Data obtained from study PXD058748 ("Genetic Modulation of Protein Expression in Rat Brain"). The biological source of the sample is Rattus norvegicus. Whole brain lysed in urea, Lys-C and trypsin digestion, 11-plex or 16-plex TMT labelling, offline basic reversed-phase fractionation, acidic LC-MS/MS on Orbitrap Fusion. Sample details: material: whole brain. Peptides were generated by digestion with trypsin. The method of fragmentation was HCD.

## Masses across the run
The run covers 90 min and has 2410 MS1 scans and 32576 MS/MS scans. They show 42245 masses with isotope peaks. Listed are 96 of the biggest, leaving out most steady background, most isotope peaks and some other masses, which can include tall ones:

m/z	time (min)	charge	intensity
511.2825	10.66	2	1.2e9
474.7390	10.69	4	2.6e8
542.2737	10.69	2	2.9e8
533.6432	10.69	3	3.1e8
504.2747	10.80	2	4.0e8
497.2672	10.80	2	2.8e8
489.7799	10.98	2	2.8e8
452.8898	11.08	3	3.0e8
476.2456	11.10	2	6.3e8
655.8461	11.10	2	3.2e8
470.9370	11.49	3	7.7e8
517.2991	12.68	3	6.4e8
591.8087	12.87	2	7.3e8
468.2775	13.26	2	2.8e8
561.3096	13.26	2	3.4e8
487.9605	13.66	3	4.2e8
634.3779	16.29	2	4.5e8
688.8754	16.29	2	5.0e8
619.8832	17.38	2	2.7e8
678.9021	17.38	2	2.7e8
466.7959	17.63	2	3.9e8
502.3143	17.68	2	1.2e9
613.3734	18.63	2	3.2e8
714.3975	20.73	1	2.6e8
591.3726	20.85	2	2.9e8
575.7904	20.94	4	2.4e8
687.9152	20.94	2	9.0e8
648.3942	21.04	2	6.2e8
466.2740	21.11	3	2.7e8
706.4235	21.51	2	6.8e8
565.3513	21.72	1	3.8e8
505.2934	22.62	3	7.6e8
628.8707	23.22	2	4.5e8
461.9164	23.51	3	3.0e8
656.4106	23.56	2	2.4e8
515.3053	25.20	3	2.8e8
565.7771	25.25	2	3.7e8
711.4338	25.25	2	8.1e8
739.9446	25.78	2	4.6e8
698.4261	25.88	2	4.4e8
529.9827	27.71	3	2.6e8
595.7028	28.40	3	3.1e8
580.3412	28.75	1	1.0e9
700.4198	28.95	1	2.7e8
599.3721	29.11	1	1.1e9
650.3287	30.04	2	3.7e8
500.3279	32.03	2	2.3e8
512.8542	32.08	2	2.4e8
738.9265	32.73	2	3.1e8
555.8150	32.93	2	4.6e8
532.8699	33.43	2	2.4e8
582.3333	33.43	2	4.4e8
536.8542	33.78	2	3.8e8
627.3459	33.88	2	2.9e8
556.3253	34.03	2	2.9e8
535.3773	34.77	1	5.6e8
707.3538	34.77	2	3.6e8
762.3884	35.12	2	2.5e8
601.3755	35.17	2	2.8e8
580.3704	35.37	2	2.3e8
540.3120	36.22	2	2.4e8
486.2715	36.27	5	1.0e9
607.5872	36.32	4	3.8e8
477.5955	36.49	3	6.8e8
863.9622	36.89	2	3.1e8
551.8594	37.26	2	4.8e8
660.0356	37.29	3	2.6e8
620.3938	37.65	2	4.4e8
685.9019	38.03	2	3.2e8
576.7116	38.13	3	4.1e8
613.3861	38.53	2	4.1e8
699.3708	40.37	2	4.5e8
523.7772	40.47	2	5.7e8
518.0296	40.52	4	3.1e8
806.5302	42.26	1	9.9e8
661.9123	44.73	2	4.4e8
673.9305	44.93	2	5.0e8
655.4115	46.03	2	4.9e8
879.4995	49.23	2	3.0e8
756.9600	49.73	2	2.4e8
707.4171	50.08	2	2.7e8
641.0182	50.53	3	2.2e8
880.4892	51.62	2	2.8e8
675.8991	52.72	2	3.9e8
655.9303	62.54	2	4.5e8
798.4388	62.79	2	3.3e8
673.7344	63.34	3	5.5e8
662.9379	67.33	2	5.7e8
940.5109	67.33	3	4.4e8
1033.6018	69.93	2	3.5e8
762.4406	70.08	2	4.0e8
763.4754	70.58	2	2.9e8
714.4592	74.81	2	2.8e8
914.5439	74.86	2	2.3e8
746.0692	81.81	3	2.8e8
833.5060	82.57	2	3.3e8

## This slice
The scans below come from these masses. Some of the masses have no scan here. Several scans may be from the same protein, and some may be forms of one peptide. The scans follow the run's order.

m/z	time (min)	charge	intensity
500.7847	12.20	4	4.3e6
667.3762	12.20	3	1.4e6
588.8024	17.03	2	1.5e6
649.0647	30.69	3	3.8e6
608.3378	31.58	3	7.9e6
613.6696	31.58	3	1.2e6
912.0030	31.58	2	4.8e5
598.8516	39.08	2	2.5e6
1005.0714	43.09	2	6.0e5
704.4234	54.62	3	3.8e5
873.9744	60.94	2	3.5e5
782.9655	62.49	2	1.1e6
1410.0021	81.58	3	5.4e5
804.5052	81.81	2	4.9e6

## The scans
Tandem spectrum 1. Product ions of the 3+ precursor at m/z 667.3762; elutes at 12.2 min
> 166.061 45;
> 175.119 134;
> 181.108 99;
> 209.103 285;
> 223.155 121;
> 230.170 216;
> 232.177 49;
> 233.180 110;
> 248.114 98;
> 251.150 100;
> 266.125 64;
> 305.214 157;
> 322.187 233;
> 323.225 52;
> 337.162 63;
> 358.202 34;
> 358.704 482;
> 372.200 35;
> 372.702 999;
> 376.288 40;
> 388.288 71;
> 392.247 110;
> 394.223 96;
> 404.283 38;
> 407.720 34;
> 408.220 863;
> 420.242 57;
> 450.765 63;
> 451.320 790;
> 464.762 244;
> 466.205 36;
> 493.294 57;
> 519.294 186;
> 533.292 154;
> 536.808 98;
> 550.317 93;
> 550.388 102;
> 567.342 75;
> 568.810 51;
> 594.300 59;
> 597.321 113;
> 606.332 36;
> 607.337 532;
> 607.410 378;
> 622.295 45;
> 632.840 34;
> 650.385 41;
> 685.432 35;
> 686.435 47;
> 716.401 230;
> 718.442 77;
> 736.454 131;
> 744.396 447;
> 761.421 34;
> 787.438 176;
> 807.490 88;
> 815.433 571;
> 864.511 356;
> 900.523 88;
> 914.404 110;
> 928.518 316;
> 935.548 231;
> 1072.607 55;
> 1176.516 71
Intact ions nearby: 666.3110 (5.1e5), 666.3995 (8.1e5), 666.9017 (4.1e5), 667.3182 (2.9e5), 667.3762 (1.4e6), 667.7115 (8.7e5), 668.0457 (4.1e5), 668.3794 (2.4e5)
Ion assignments:
* 181.11 = internal HA-CO
* 209.10 = internal HA
* 223.16 = internal LH-CO
* 251.15 = internal LH
* 266.13 = internal GHA
* 305.21 = intact tag
* 322.19 = internal HAL
* 337.16 = internal HAGA
* 372.70 = b5^2+
* 392.25 = b1
* 408.22 = b6^2+
* 451.32 = y1
* 464.76 = b7^2+
* 493.29 = b2
* 533.29 = b8^2+
* 536.81 = y8^2+
* 550.32 = b3
* 550.39 = y2
* 568.81 = b9^2+
* 597.32 = b10^2+
* 607.34 = b4
* 607.41 = y3
* 632.84 = b11^2+
* 716.40 = a5
* 718.44 = y4-H2O
* 736.45 = y4
* 744.40 = b5
* 787.44 = a6
* 807.49 = y5
* 815.43 = b6
* 864.51 = y6
* 900.52 = a7
* 928.52 = b7
* 935.55 = y7
* 1072.61 = y8
Call: [+304.2071]-STGGHALHAGAEGVK[+304.2071] (99%)

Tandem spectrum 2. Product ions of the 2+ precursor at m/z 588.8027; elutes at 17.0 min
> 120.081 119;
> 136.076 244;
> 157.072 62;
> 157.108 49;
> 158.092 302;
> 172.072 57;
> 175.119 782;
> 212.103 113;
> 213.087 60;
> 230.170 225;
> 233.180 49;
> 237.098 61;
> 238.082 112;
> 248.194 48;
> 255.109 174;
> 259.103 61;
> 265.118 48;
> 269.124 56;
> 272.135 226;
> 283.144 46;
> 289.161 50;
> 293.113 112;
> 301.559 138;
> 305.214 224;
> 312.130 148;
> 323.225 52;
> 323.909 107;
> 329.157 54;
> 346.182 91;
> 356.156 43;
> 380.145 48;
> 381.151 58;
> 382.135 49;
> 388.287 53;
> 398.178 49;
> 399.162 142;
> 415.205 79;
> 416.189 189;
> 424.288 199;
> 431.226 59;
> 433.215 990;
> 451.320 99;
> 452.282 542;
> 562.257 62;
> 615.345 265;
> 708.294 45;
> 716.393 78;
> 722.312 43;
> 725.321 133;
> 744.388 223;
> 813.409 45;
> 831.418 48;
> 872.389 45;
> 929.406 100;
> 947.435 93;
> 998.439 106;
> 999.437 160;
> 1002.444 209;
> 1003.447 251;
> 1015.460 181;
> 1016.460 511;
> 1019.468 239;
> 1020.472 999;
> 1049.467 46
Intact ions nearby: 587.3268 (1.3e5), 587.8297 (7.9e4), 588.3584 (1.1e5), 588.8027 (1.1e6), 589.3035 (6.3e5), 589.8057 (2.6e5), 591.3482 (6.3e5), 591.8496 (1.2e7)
Ion assignments:
* 120.08 = imm F
* 136.08 = imm Y
* 157.11 = y1-H2O
* 158.09 = y1-NH3
* 172.07 = internal GN
* 175.12 = y1
* 259.10 = internal SGN
* 265.12 = internal YE-CO
* 272.14 = y2-NH3
* 289.16 = y2
* 293.11 = internal YE
* 305.21 = intact tag
* 329.16 = y3-NH3
* 346.18 = y3
* 380.15 = internal YES
* 415.21 = y4-H2O
* 416.19 = y4-NH3
* 424.29 = a1
* 433.22 = y4
* 452.28 = b1
* 562.26 = y5
* 615.35 = b2
* 708.29 = y6-NH3
* 716.39 = a3
* 725.32 = y6
* 744.39 = b3
* 813.41 = b4-H2O
* 831.42 = b4
Call: [+304.2071]-FYESGNR (99%)

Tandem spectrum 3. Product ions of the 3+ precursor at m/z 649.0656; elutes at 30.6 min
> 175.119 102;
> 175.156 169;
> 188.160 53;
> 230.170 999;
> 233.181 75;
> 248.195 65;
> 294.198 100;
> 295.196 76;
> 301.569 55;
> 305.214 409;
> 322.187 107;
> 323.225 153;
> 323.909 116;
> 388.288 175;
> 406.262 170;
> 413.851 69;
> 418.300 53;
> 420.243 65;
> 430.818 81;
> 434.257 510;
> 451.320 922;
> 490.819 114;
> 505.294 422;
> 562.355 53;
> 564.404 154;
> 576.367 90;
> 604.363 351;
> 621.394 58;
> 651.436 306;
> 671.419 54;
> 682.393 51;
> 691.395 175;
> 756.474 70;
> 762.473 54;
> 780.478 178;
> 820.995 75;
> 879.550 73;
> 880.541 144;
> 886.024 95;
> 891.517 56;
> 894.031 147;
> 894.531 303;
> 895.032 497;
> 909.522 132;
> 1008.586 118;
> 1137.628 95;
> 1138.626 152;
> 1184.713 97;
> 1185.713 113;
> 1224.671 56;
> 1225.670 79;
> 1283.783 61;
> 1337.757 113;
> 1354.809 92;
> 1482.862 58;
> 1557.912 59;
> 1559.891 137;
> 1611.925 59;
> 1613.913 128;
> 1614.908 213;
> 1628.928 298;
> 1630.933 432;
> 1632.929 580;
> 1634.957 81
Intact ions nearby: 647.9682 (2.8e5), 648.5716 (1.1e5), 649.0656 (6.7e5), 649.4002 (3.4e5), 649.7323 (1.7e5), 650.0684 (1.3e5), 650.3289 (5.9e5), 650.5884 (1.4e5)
Ion assignments:
* 305.21 = intact tag
* 406.26 = a1
* 434.26 = b1
* 451.32 = y1
* 505.29 = b2
* 564.40 = y2
* 576.37 = a3
* 604.36 = b3
* 651.44 = y3
* 671.42 = y6^2+
* 682.39 = b7-H2O^2+
* 691.40 = b7^2+
* 756.47 = y8^2+
* 762.47 = y4-H2O
* 780.48 = y4
* 891.52 = y5-H2O
* 909.52 = y5
Call: [+304.2071]-EAVK[+304.2071]EESIK[+304.2071] (99%)

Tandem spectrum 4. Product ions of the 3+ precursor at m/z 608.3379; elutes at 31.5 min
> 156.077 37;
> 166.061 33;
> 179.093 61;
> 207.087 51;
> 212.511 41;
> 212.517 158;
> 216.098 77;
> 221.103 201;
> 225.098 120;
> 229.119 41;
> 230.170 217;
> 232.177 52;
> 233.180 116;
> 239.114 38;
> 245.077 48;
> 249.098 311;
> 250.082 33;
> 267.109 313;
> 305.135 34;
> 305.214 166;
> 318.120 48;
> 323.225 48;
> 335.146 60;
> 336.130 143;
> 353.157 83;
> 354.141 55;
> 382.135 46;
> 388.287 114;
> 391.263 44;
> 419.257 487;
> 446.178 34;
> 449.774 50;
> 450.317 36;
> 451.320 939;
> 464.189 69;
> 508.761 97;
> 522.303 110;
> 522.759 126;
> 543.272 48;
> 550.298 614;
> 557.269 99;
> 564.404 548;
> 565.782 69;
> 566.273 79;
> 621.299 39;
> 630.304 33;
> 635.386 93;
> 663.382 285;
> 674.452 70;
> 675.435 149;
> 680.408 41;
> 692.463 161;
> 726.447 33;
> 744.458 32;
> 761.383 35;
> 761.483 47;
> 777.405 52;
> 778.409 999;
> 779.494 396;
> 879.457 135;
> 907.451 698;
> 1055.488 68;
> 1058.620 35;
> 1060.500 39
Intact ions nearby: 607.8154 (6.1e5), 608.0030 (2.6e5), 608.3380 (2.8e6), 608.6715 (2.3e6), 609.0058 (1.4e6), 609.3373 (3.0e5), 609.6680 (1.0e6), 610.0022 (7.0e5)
Ion assignments:
* 207.09 = internal HS-H2O
* 216.10 = internal SQ
* 225.10 = internal HS
* 229.12 = internal ID
* 239.11 = internal EH-CO
* 245.08 = internal DE
* 249.10 = internal EH-H2O
* 267.11 = internal EH
* 305.21 = intact tag
* 335.15 = internal HSQ-H2O
* 336.13 = internal EHS-H2O
* 353.16 = internal HSQ
* 354.14 = internal EHS
* 382.14 = internal DEH
* 391.26 = a1
* 419.26 = b1
* 449.77 = y5-H2O^2+
* 451.32 = y1
* 522.30 = a2
* 522.76 = b6^2+
* 550.30 = b2
* 557.27 = b7-H2O^2+
* 564.40 = y2
* 566.27 = b7^2+
* 621.30 = b8-H2O^2+
* 630.30 = b8^2+
* 635.39 = a3
* 663.38 = b3
* 674.45 = y3-H2O
* 675.44 = y3-NH3
* 692.46 = y3
* 761.38 = b4-NH3
* 761.48 = y4-H2O
* 778.41 = b4
* 779.49 = y4
* 879.46 = a5
* 907.45 = b5
Call: [+304.2071]-NMIDEHSQLK[+304.2071] (99%)

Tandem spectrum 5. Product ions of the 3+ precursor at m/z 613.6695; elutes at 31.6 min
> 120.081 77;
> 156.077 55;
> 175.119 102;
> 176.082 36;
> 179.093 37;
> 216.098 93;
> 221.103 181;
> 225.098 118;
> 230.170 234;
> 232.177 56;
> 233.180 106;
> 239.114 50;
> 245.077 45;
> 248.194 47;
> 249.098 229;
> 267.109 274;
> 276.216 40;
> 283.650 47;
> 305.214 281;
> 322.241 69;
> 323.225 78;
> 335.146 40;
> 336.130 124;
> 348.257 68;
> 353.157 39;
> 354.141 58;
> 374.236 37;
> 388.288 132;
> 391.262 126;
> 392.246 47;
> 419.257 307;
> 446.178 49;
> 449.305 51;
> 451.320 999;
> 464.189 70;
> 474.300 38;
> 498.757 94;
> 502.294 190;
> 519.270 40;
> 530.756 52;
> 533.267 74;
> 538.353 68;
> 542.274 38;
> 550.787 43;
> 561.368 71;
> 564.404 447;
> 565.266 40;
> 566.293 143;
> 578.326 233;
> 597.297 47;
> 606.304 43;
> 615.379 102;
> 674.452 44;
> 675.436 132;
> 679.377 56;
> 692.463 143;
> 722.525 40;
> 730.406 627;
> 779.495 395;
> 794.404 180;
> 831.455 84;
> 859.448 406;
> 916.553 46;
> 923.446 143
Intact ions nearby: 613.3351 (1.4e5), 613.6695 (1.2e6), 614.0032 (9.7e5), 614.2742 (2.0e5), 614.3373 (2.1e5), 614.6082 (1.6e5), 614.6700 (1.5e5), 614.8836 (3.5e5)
Against scan 4, this peptide measures about 15.99 Da heavier. Shared peaks include that scan's b1, y1, y2, y3 and y4. Moved by the same mass, divided by the ion's charge: that scan's b2 to 566.29, b3 to 679.38, b4 to 794.40, b5 to 923.45, b6^2+ to 530.76.
Ion assignments:
* 305.21 = intact tag
* 335.15 = internal HSQ-H2O
* 336.13 = internal EHS-H2O
* 353.16 = internal HSQ
* 354.14 = internal EHS
* 391.26 = a1
* 419.26 = b1
* 451.32 = y1
* 502.29 = b2-CH4SO
* 530.76 = b6^2+
* 564.40 = y2
* 565.27 = b7-H2O^2+
* 566.29 = b2
* 615.38 = b3-CH4SO
* 674.45 = y3-H2O
* 675.44 = y3-NH3
* 679.38 = b3
* 692.46 = y3
* 730.41 = b4-CH4SO
* 779.50 = y4
* 794.40 = b4
* 859.45 = b5-CH4SO
* 916.55 = y5
* 923.45 = b5
Call: [+304.2071]-NM[+15.9949]IDEHSQLK[+304.2071] (99%)

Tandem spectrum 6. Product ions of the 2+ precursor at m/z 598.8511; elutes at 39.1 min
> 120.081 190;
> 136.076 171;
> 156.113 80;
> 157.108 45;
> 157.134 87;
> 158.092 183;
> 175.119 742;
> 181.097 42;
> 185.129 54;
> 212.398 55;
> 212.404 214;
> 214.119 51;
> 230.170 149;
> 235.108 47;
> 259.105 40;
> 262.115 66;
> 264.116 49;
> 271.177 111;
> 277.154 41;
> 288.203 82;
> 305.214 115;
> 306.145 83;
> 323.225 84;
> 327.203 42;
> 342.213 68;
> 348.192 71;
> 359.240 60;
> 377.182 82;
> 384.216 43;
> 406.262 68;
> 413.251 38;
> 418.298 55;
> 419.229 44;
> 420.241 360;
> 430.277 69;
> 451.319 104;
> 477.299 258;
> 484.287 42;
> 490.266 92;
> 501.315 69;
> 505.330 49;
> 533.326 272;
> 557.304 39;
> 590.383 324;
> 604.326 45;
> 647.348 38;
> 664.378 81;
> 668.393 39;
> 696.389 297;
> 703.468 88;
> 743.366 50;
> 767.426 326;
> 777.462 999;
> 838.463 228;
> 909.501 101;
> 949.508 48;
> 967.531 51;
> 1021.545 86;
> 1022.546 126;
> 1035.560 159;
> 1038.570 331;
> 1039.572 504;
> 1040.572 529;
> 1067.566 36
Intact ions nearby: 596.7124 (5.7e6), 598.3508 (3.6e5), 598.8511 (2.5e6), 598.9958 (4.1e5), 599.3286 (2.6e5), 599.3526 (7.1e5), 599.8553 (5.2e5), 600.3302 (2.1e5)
Ion assignments:
* 136.08 = imm Y
* 157.11 = y1-H2O
* 157.13 = internal AI-CO
* 158.09 = y1-NH3
* 175.12 = y1
* 185.13 = internal AI
* 214.12 = internal AAA
* 235.11 = internal YA
* 271.18 = y2-NH3
* 277.15 = internal IY
* 288.20 = y2
* 305.21 = intact tag
* 306.15 = internal YAA
* 327.20 = internal AAAI
* 342.21 = y3-NH3
* 348.19 = internal IYA
* 359.24 = y3
* 377.18 = internal YAAA
* 413.25 = y4-NH3
* 419.23 = internal IYAA
* 420.24 = b1
* 430.28 = y4
* 484.29 = y5-NH3
* 501.32 = y5
* 505.33 = a2
* 533.33 = b2
* 647.35 = y6-NH3
* 664.38 = y6
* 668.39 = a3
* 696.39 = b3
* 767.43 = b4
* 777.46 = y7
* 838.46 = b5
* 909.50 = b6
Call: [+304.2071]-DIYAAAIR (99%)

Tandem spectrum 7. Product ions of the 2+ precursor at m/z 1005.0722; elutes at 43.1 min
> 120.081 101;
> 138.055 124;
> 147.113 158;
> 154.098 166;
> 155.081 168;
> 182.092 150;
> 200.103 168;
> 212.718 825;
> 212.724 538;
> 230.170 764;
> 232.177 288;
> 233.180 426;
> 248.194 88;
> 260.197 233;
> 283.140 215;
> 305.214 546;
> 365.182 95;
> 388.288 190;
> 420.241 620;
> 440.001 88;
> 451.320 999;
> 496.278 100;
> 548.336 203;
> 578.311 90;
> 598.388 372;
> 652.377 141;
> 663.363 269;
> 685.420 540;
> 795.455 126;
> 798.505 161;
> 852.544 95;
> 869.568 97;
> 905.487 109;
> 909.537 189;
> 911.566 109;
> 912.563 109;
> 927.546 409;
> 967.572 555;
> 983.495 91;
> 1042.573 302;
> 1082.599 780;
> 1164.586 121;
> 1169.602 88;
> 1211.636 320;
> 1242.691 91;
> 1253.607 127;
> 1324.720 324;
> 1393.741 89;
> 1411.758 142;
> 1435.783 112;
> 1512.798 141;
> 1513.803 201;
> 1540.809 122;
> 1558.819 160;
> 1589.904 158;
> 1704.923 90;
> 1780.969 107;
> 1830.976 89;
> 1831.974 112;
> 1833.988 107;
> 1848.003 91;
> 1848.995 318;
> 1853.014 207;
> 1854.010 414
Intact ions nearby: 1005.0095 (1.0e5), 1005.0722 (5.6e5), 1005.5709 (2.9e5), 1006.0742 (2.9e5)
Ion assignments:
* 120.08 = imm F
* 305.21 = intact tag
* 420.24 = b1
* 451.32 = y1
* 548.34 = internal K[+304.2071]D
* 598.39 = y2
* 663.36 = internal K[+304.2071]DD
* 685.42 = y3
* 795.46 = y8^2+
* 798.51 = y4
* 852.54 = b2
* 909.54 = y5-H2O
* 927.55 = y5
* 967.57 = b3
* 1042.57 = y6
* 1082.60 = b4
* 1211.64 = b5
* 1324.72 = b6
* 1393.74 = b7-H2O
* 1411.76 = b7
* 1540.81 = b8-H2O
* 1558.82 = b8
* 1589.90 = y8
Call: [+304.2071]-DK[+304.2071]DDELSFK[+304.2071] (99%)

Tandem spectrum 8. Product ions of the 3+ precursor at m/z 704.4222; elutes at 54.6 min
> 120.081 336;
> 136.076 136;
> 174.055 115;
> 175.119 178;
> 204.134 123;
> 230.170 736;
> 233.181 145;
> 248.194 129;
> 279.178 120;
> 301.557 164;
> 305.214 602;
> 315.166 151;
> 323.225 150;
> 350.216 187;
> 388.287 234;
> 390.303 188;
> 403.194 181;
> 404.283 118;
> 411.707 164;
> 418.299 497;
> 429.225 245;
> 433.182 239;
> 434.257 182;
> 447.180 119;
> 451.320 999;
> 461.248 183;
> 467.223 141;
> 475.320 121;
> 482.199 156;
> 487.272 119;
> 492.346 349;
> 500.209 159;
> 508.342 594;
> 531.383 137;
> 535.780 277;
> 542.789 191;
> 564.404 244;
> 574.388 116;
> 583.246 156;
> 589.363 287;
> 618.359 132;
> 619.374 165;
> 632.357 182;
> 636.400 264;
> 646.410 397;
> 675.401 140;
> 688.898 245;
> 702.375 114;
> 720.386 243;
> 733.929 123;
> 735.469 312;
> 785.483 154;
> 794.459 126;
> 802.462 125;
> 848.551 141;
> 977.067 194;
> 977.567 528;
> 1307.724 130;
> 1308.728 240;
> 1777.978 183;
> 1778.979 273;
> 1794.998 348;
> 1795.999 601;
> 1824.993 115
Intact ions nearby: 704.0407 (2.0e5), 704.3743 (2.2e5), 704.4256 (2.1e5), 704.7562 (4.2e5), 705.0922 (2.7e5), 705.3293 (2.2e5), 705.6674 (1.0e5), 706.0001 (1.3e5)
Ion assignments:
* 305.21 = intact tag
* 390.30 = a1
* 418.30 = b1
* 451.32 = y1
* 508.34 = y2
* 531.38 = b2
* 619.37 = y3-NH3
* 632.36 = b8^2+
* 636.40 = y3
* 646.41 = b3
* 688.90 = b9^2+
* 735.47 = y4
* 785.48 = b4-NH3
* 802.46 = b11^2+
* 848.55 = y5
Call: [+304.2071]-ILDRC[+57.0215]STILVQGK[+304.2071] (99%)

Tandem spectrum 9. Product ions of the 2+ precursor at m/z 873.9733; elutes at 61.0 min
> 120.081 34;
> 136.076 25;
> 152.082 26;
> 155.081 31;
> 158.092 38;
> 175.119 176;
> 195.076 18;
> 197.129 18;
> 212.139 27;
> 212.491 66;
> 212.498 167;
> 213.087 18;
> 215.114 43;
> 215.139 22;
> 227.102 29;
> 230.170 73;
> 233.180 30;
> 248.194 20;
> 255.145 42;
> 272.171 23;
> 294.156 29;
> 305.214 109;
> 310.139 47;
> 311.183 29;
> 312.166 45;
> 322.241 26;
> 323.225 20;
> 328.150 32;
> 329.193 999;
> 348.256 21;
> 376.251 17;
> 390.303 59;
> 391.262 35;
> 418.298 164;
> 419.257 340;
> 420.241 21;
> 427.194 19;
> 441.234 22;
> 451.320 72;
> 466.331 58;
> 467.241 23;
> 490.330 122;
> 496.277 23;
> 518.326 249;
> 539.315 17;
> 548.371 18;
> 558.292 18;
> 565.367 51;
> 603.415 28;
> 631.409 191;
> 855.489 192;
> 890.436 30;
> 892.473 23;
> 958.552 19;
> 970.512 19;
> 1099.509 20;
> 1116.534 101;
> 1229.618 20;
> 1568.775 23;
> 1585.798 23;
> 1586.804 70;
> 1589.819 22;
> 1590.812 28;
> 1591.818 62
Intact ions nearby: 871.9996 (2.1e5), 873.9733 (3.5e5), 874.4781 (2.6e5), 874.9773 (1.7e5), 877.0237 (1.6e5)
Ion assignments:
* 155.08 = internal GP
* 158.09 = y1-NH3
* 175.12 = y1
* 197.13 = internal TL-H2O
* 215.14 = internal TL
* 227.10 = internal PE
* 255.15 = y2-NH3
* 272.17 = y2
* 305.21 = intact tag
* 310.14 = internal PET-H2O
* 311.18 = y3-H2O
* 312.17 = y3-NH3
* 328.15 = internal PET
* 329.19 = y3
* 391.26 = a1
* 419.26 = b1
* 427.19 = y4-NH3
* 441.23 = internal LPET
* 490.33 = a2
* 518.33 = b2
* 603.42 = a3
* 631.41 = b3
* 890.44 = y8
* 958.55 = b6
* 1099.51 = y10-NH3
* 1116.53 = y10
* 1229.62 = y11
Call: [+304.2071]-NVLPETLMTDGPR (99%)

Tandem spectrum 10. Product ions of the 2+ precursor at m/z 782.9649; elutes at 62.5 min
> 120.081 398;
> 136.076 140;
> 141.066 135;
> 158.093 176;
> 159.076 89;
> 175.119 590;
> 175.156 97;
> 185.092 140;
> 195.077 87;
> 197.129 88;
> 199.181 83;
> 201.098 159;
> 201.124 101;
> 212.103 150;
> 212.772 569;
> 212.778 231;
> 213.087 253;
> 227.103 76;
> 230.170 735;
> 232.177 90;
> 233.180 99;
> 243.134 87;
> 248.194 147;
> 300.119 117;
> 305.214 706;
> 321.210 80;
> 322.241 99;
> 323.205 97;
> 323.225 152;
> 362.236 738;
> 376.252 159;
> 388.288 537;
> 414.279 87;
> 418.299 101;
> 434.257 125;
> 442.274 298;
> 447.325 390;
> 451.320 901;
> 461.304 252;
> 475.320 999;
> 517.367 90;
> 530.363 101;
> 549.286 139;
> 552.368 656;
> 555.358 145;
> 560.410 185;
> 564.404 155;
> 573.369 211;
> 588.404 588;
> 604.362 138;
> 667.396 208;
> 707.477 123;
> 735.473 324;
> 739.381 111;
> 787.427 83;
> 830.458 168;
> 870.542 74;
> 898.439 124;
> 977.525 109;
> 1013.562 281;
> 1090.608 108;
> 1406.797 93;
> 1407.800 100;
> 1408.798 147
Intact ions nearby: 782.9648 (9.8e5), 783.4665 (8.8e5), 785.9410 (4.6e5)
Ion assignments:
* 120.08 = imm F
* 136.08 = imm Y
* 305.21 = intact tag
* 362.24 = b1
* 447.33 = a2
* 451.32 = y1
* 475.32 = b2
* 552.37 = y2
* 560.41 = a3
* 588.40 = b3
* 667.40 = y3
* 707.48 = a4
* 735.47 = b4
* 830.46 = y4
* 977.53 = y5
* 1013.56 = b6
* 1090.61 = y6
Call: [+304.2071]-GLIFYDTK[+304.2071] (99%)

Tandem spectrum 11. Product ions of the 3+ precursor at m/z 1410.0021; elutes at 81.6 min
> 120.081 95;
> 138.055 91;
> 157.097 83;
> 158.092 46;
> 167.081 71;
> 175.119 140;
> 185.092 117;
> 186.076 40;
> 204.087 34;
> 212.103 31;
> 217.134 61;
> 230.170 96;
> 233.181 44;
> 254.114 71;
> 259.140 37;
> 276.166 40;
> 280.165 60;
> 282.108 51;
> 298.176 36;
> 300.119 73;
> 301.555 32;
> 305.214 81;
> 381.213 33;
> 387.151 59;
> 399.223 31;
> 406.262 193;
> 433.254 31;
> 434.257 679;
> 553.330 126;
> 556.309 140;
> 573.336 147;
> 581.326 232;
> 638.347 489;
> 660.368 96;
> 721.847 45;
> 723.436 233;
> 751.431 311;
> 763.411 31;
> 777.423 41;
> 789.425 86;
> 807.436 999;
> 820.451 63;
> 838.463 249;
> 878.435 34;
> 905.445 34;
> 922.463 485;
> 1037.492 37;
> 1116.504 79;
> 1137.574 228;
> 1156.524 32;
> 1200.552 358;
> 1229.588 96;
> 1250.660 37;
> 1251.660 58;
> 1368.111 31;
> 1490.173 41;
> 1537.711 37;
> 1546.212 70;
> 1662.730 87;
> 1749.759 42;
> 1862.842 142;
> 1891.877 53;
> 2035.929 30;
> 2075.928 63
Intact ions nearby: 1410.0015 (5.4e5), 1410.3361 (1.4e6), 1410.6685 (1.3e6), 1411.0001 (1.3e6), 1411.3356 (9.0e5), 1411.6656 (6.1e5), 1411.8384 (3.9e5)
Ion assignments:
* 120.08 = imm F
* 157.10 = internal SP-CO
* 158.09 = y1-NH3
* 167.08 = internal SP-H2O
* 175.12 = y1
* 185.09 = internal SP
* 259.14 = y2-NH3
* 276.17 = y2
* 280.17 = internal ISP-H2O
* 282.11 = internal PSD-H2O
* 298.18 = internal ISP
* 300.12 = internal PSD
* 305.21 = intact tag
* 387.15 = internal SPSD
* 399.22 = internal PSIT
* 406.26 = a1
* 434.26 = b1
* 553.33 = a2
* 556.31 = y5-NH3
* 573.34 = y5
* 581.33 = b2
* 638.35 = b3
* 660.37 = y6
* 723.44 = a4
* 751.43 = b4
* 789.43 = y7-H2O
* 807.44 = y7
* 820.45 = b5-H2O
* 838.46 = b5
* 922.46 = y8
* 1037.49 = y9
* 1137.57 = b8
* 1200.55 = y10
* 1250.66 = b9
* 1537.71 = y28-NH3^2+
* 1546.21 = y28^2+
* 1662.73 = y14
* 1749.76 = y15
* 1862.84 = y16
Call: [+304.2071]-EFGISPSDIPFSQGSGSRPDLSPSYDYDDFSPSITR (99%)

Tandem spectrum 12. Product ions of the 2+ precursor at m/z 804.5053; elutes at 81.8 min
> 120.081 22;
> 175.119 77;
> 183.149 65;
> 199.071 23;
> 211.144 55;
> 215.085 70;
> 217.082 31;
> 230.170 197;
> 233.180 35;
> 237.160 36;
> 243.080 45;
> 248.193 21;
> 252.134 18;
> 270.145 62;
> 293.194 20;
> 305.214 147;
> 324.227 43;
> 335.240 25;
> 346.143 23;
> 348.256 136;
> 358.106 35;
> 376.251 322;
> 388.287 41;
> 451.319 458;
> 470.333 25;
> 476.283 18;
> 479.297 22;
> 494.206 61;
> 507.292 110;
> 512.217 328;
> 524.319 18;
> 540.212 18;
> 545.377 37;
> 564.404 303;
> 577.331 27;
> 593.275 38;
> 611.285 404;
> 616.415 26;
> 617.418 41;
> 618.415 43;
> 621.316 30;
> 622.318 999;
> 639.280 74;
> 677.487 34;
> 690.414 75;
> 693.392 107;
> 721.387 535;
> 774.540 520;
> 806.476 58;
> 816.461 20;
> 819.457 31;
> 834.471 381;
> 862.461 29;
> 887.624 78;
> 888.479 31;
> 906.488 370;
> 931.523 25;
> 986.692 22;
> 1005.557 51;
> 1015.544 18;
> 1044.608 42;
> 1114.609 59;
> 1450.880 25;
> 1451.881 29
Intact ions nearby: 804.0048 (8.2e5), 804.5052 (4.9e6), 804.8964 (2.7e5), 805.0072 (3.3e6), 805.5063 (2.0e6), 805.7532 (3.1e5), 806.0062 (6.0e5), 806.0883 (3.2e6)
Ion assignments:
* 183.15 = internal LP-CO
* 211.14 = internal LP
* 305.21 = intact tag
* 324.23 = internal LPI
* 346.14 = internal MDV
* 348.26 = a1
* 376.25 = b1
* 451.32 = y1
* 479.30 = a2
* 507.29 = b2
* 564.40 = y2
* 622.32 = b3
* 677.49 = y3
* 693.39 = a4
* 721.39 = b4
* 774.54 = y4
* 806.48 = a5
* 816.46 = b5-H2O
* 834.47 = b5
* 887.62 = y5
* 931.52 = b6
* 986.69 = y6
* 1044.61 = b7
Call: [+304.2071]-AMDVLPILK[+304.2071] (99%)

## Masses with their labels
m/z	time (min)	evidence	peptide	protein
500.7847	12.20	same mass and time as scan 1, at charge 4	[+304.2071]-STGGHALHAGAEGVK[+304.2071]	Caskin1
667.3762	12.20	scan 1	[+304.2071]-STGGHALHAGAEGVK[+304.2071]	Caskin1
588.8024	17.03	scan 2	[+304.2071]-FYESGNR	Mblac2
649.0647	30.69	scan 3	[+304.2071]-EAVK[+304.2071]EESIK[+304.2071]	Opa1
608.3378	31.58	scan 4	[+304.2071]-NMIDEHSQLK[+304.2071]	Trio
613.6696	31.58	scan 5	[+304.2071]-NM[+15.9949]IDEHSQLK[+304.2071]	Trio
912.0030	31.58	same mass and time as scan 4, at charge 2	[+304.2071]-NMIDEHSQLK[+304.2071]	Trio
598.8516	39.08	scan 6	[+304.2071]-DIYAAAIR	Hectd4
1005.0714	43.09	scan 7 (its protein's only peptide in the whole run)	[+304.2071]-DK[+304.2071]DDELSFK[+304.2071]	Abi1 (rests on one peptide)
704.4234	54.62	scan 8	[+304.2071]-ILDRC[+57.0215]STILVQGK[+304.2071]	Atp1a2
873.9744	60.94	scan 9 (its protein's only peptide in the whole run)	[+304.2071]-NVLPETLMTDGPR	Tcp11l2 (rests on one peptide)
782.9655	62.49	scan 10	[+304.2071]-GLIFYDTK[+304.2071]	Hectd4
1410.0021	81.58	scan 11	[+304.2071]-EFGISPSDIPFSQGSGSRPDLSPSYDYDDFSPSITR	Kinesin-like protein (A6I5I0)
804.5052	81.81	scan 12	[+304.2071]-AMDVLPILK[+304.2071]	Trio

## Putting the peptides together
- Scans 4, 5 and 12: 2 peptides of Triple functional domain protein (Trio, F1M0Z1). These scans cover residues 62-70 and 255-264 of its 3100 residues.
- Scans 6 and 10: 2 peptides of HECT domain E3 ubiquitin protein ligase 4 (Hectd4, A0A8I5ZZM0). These scans cover residues 4067-4074 and 4327-4334 of its 4506 residues.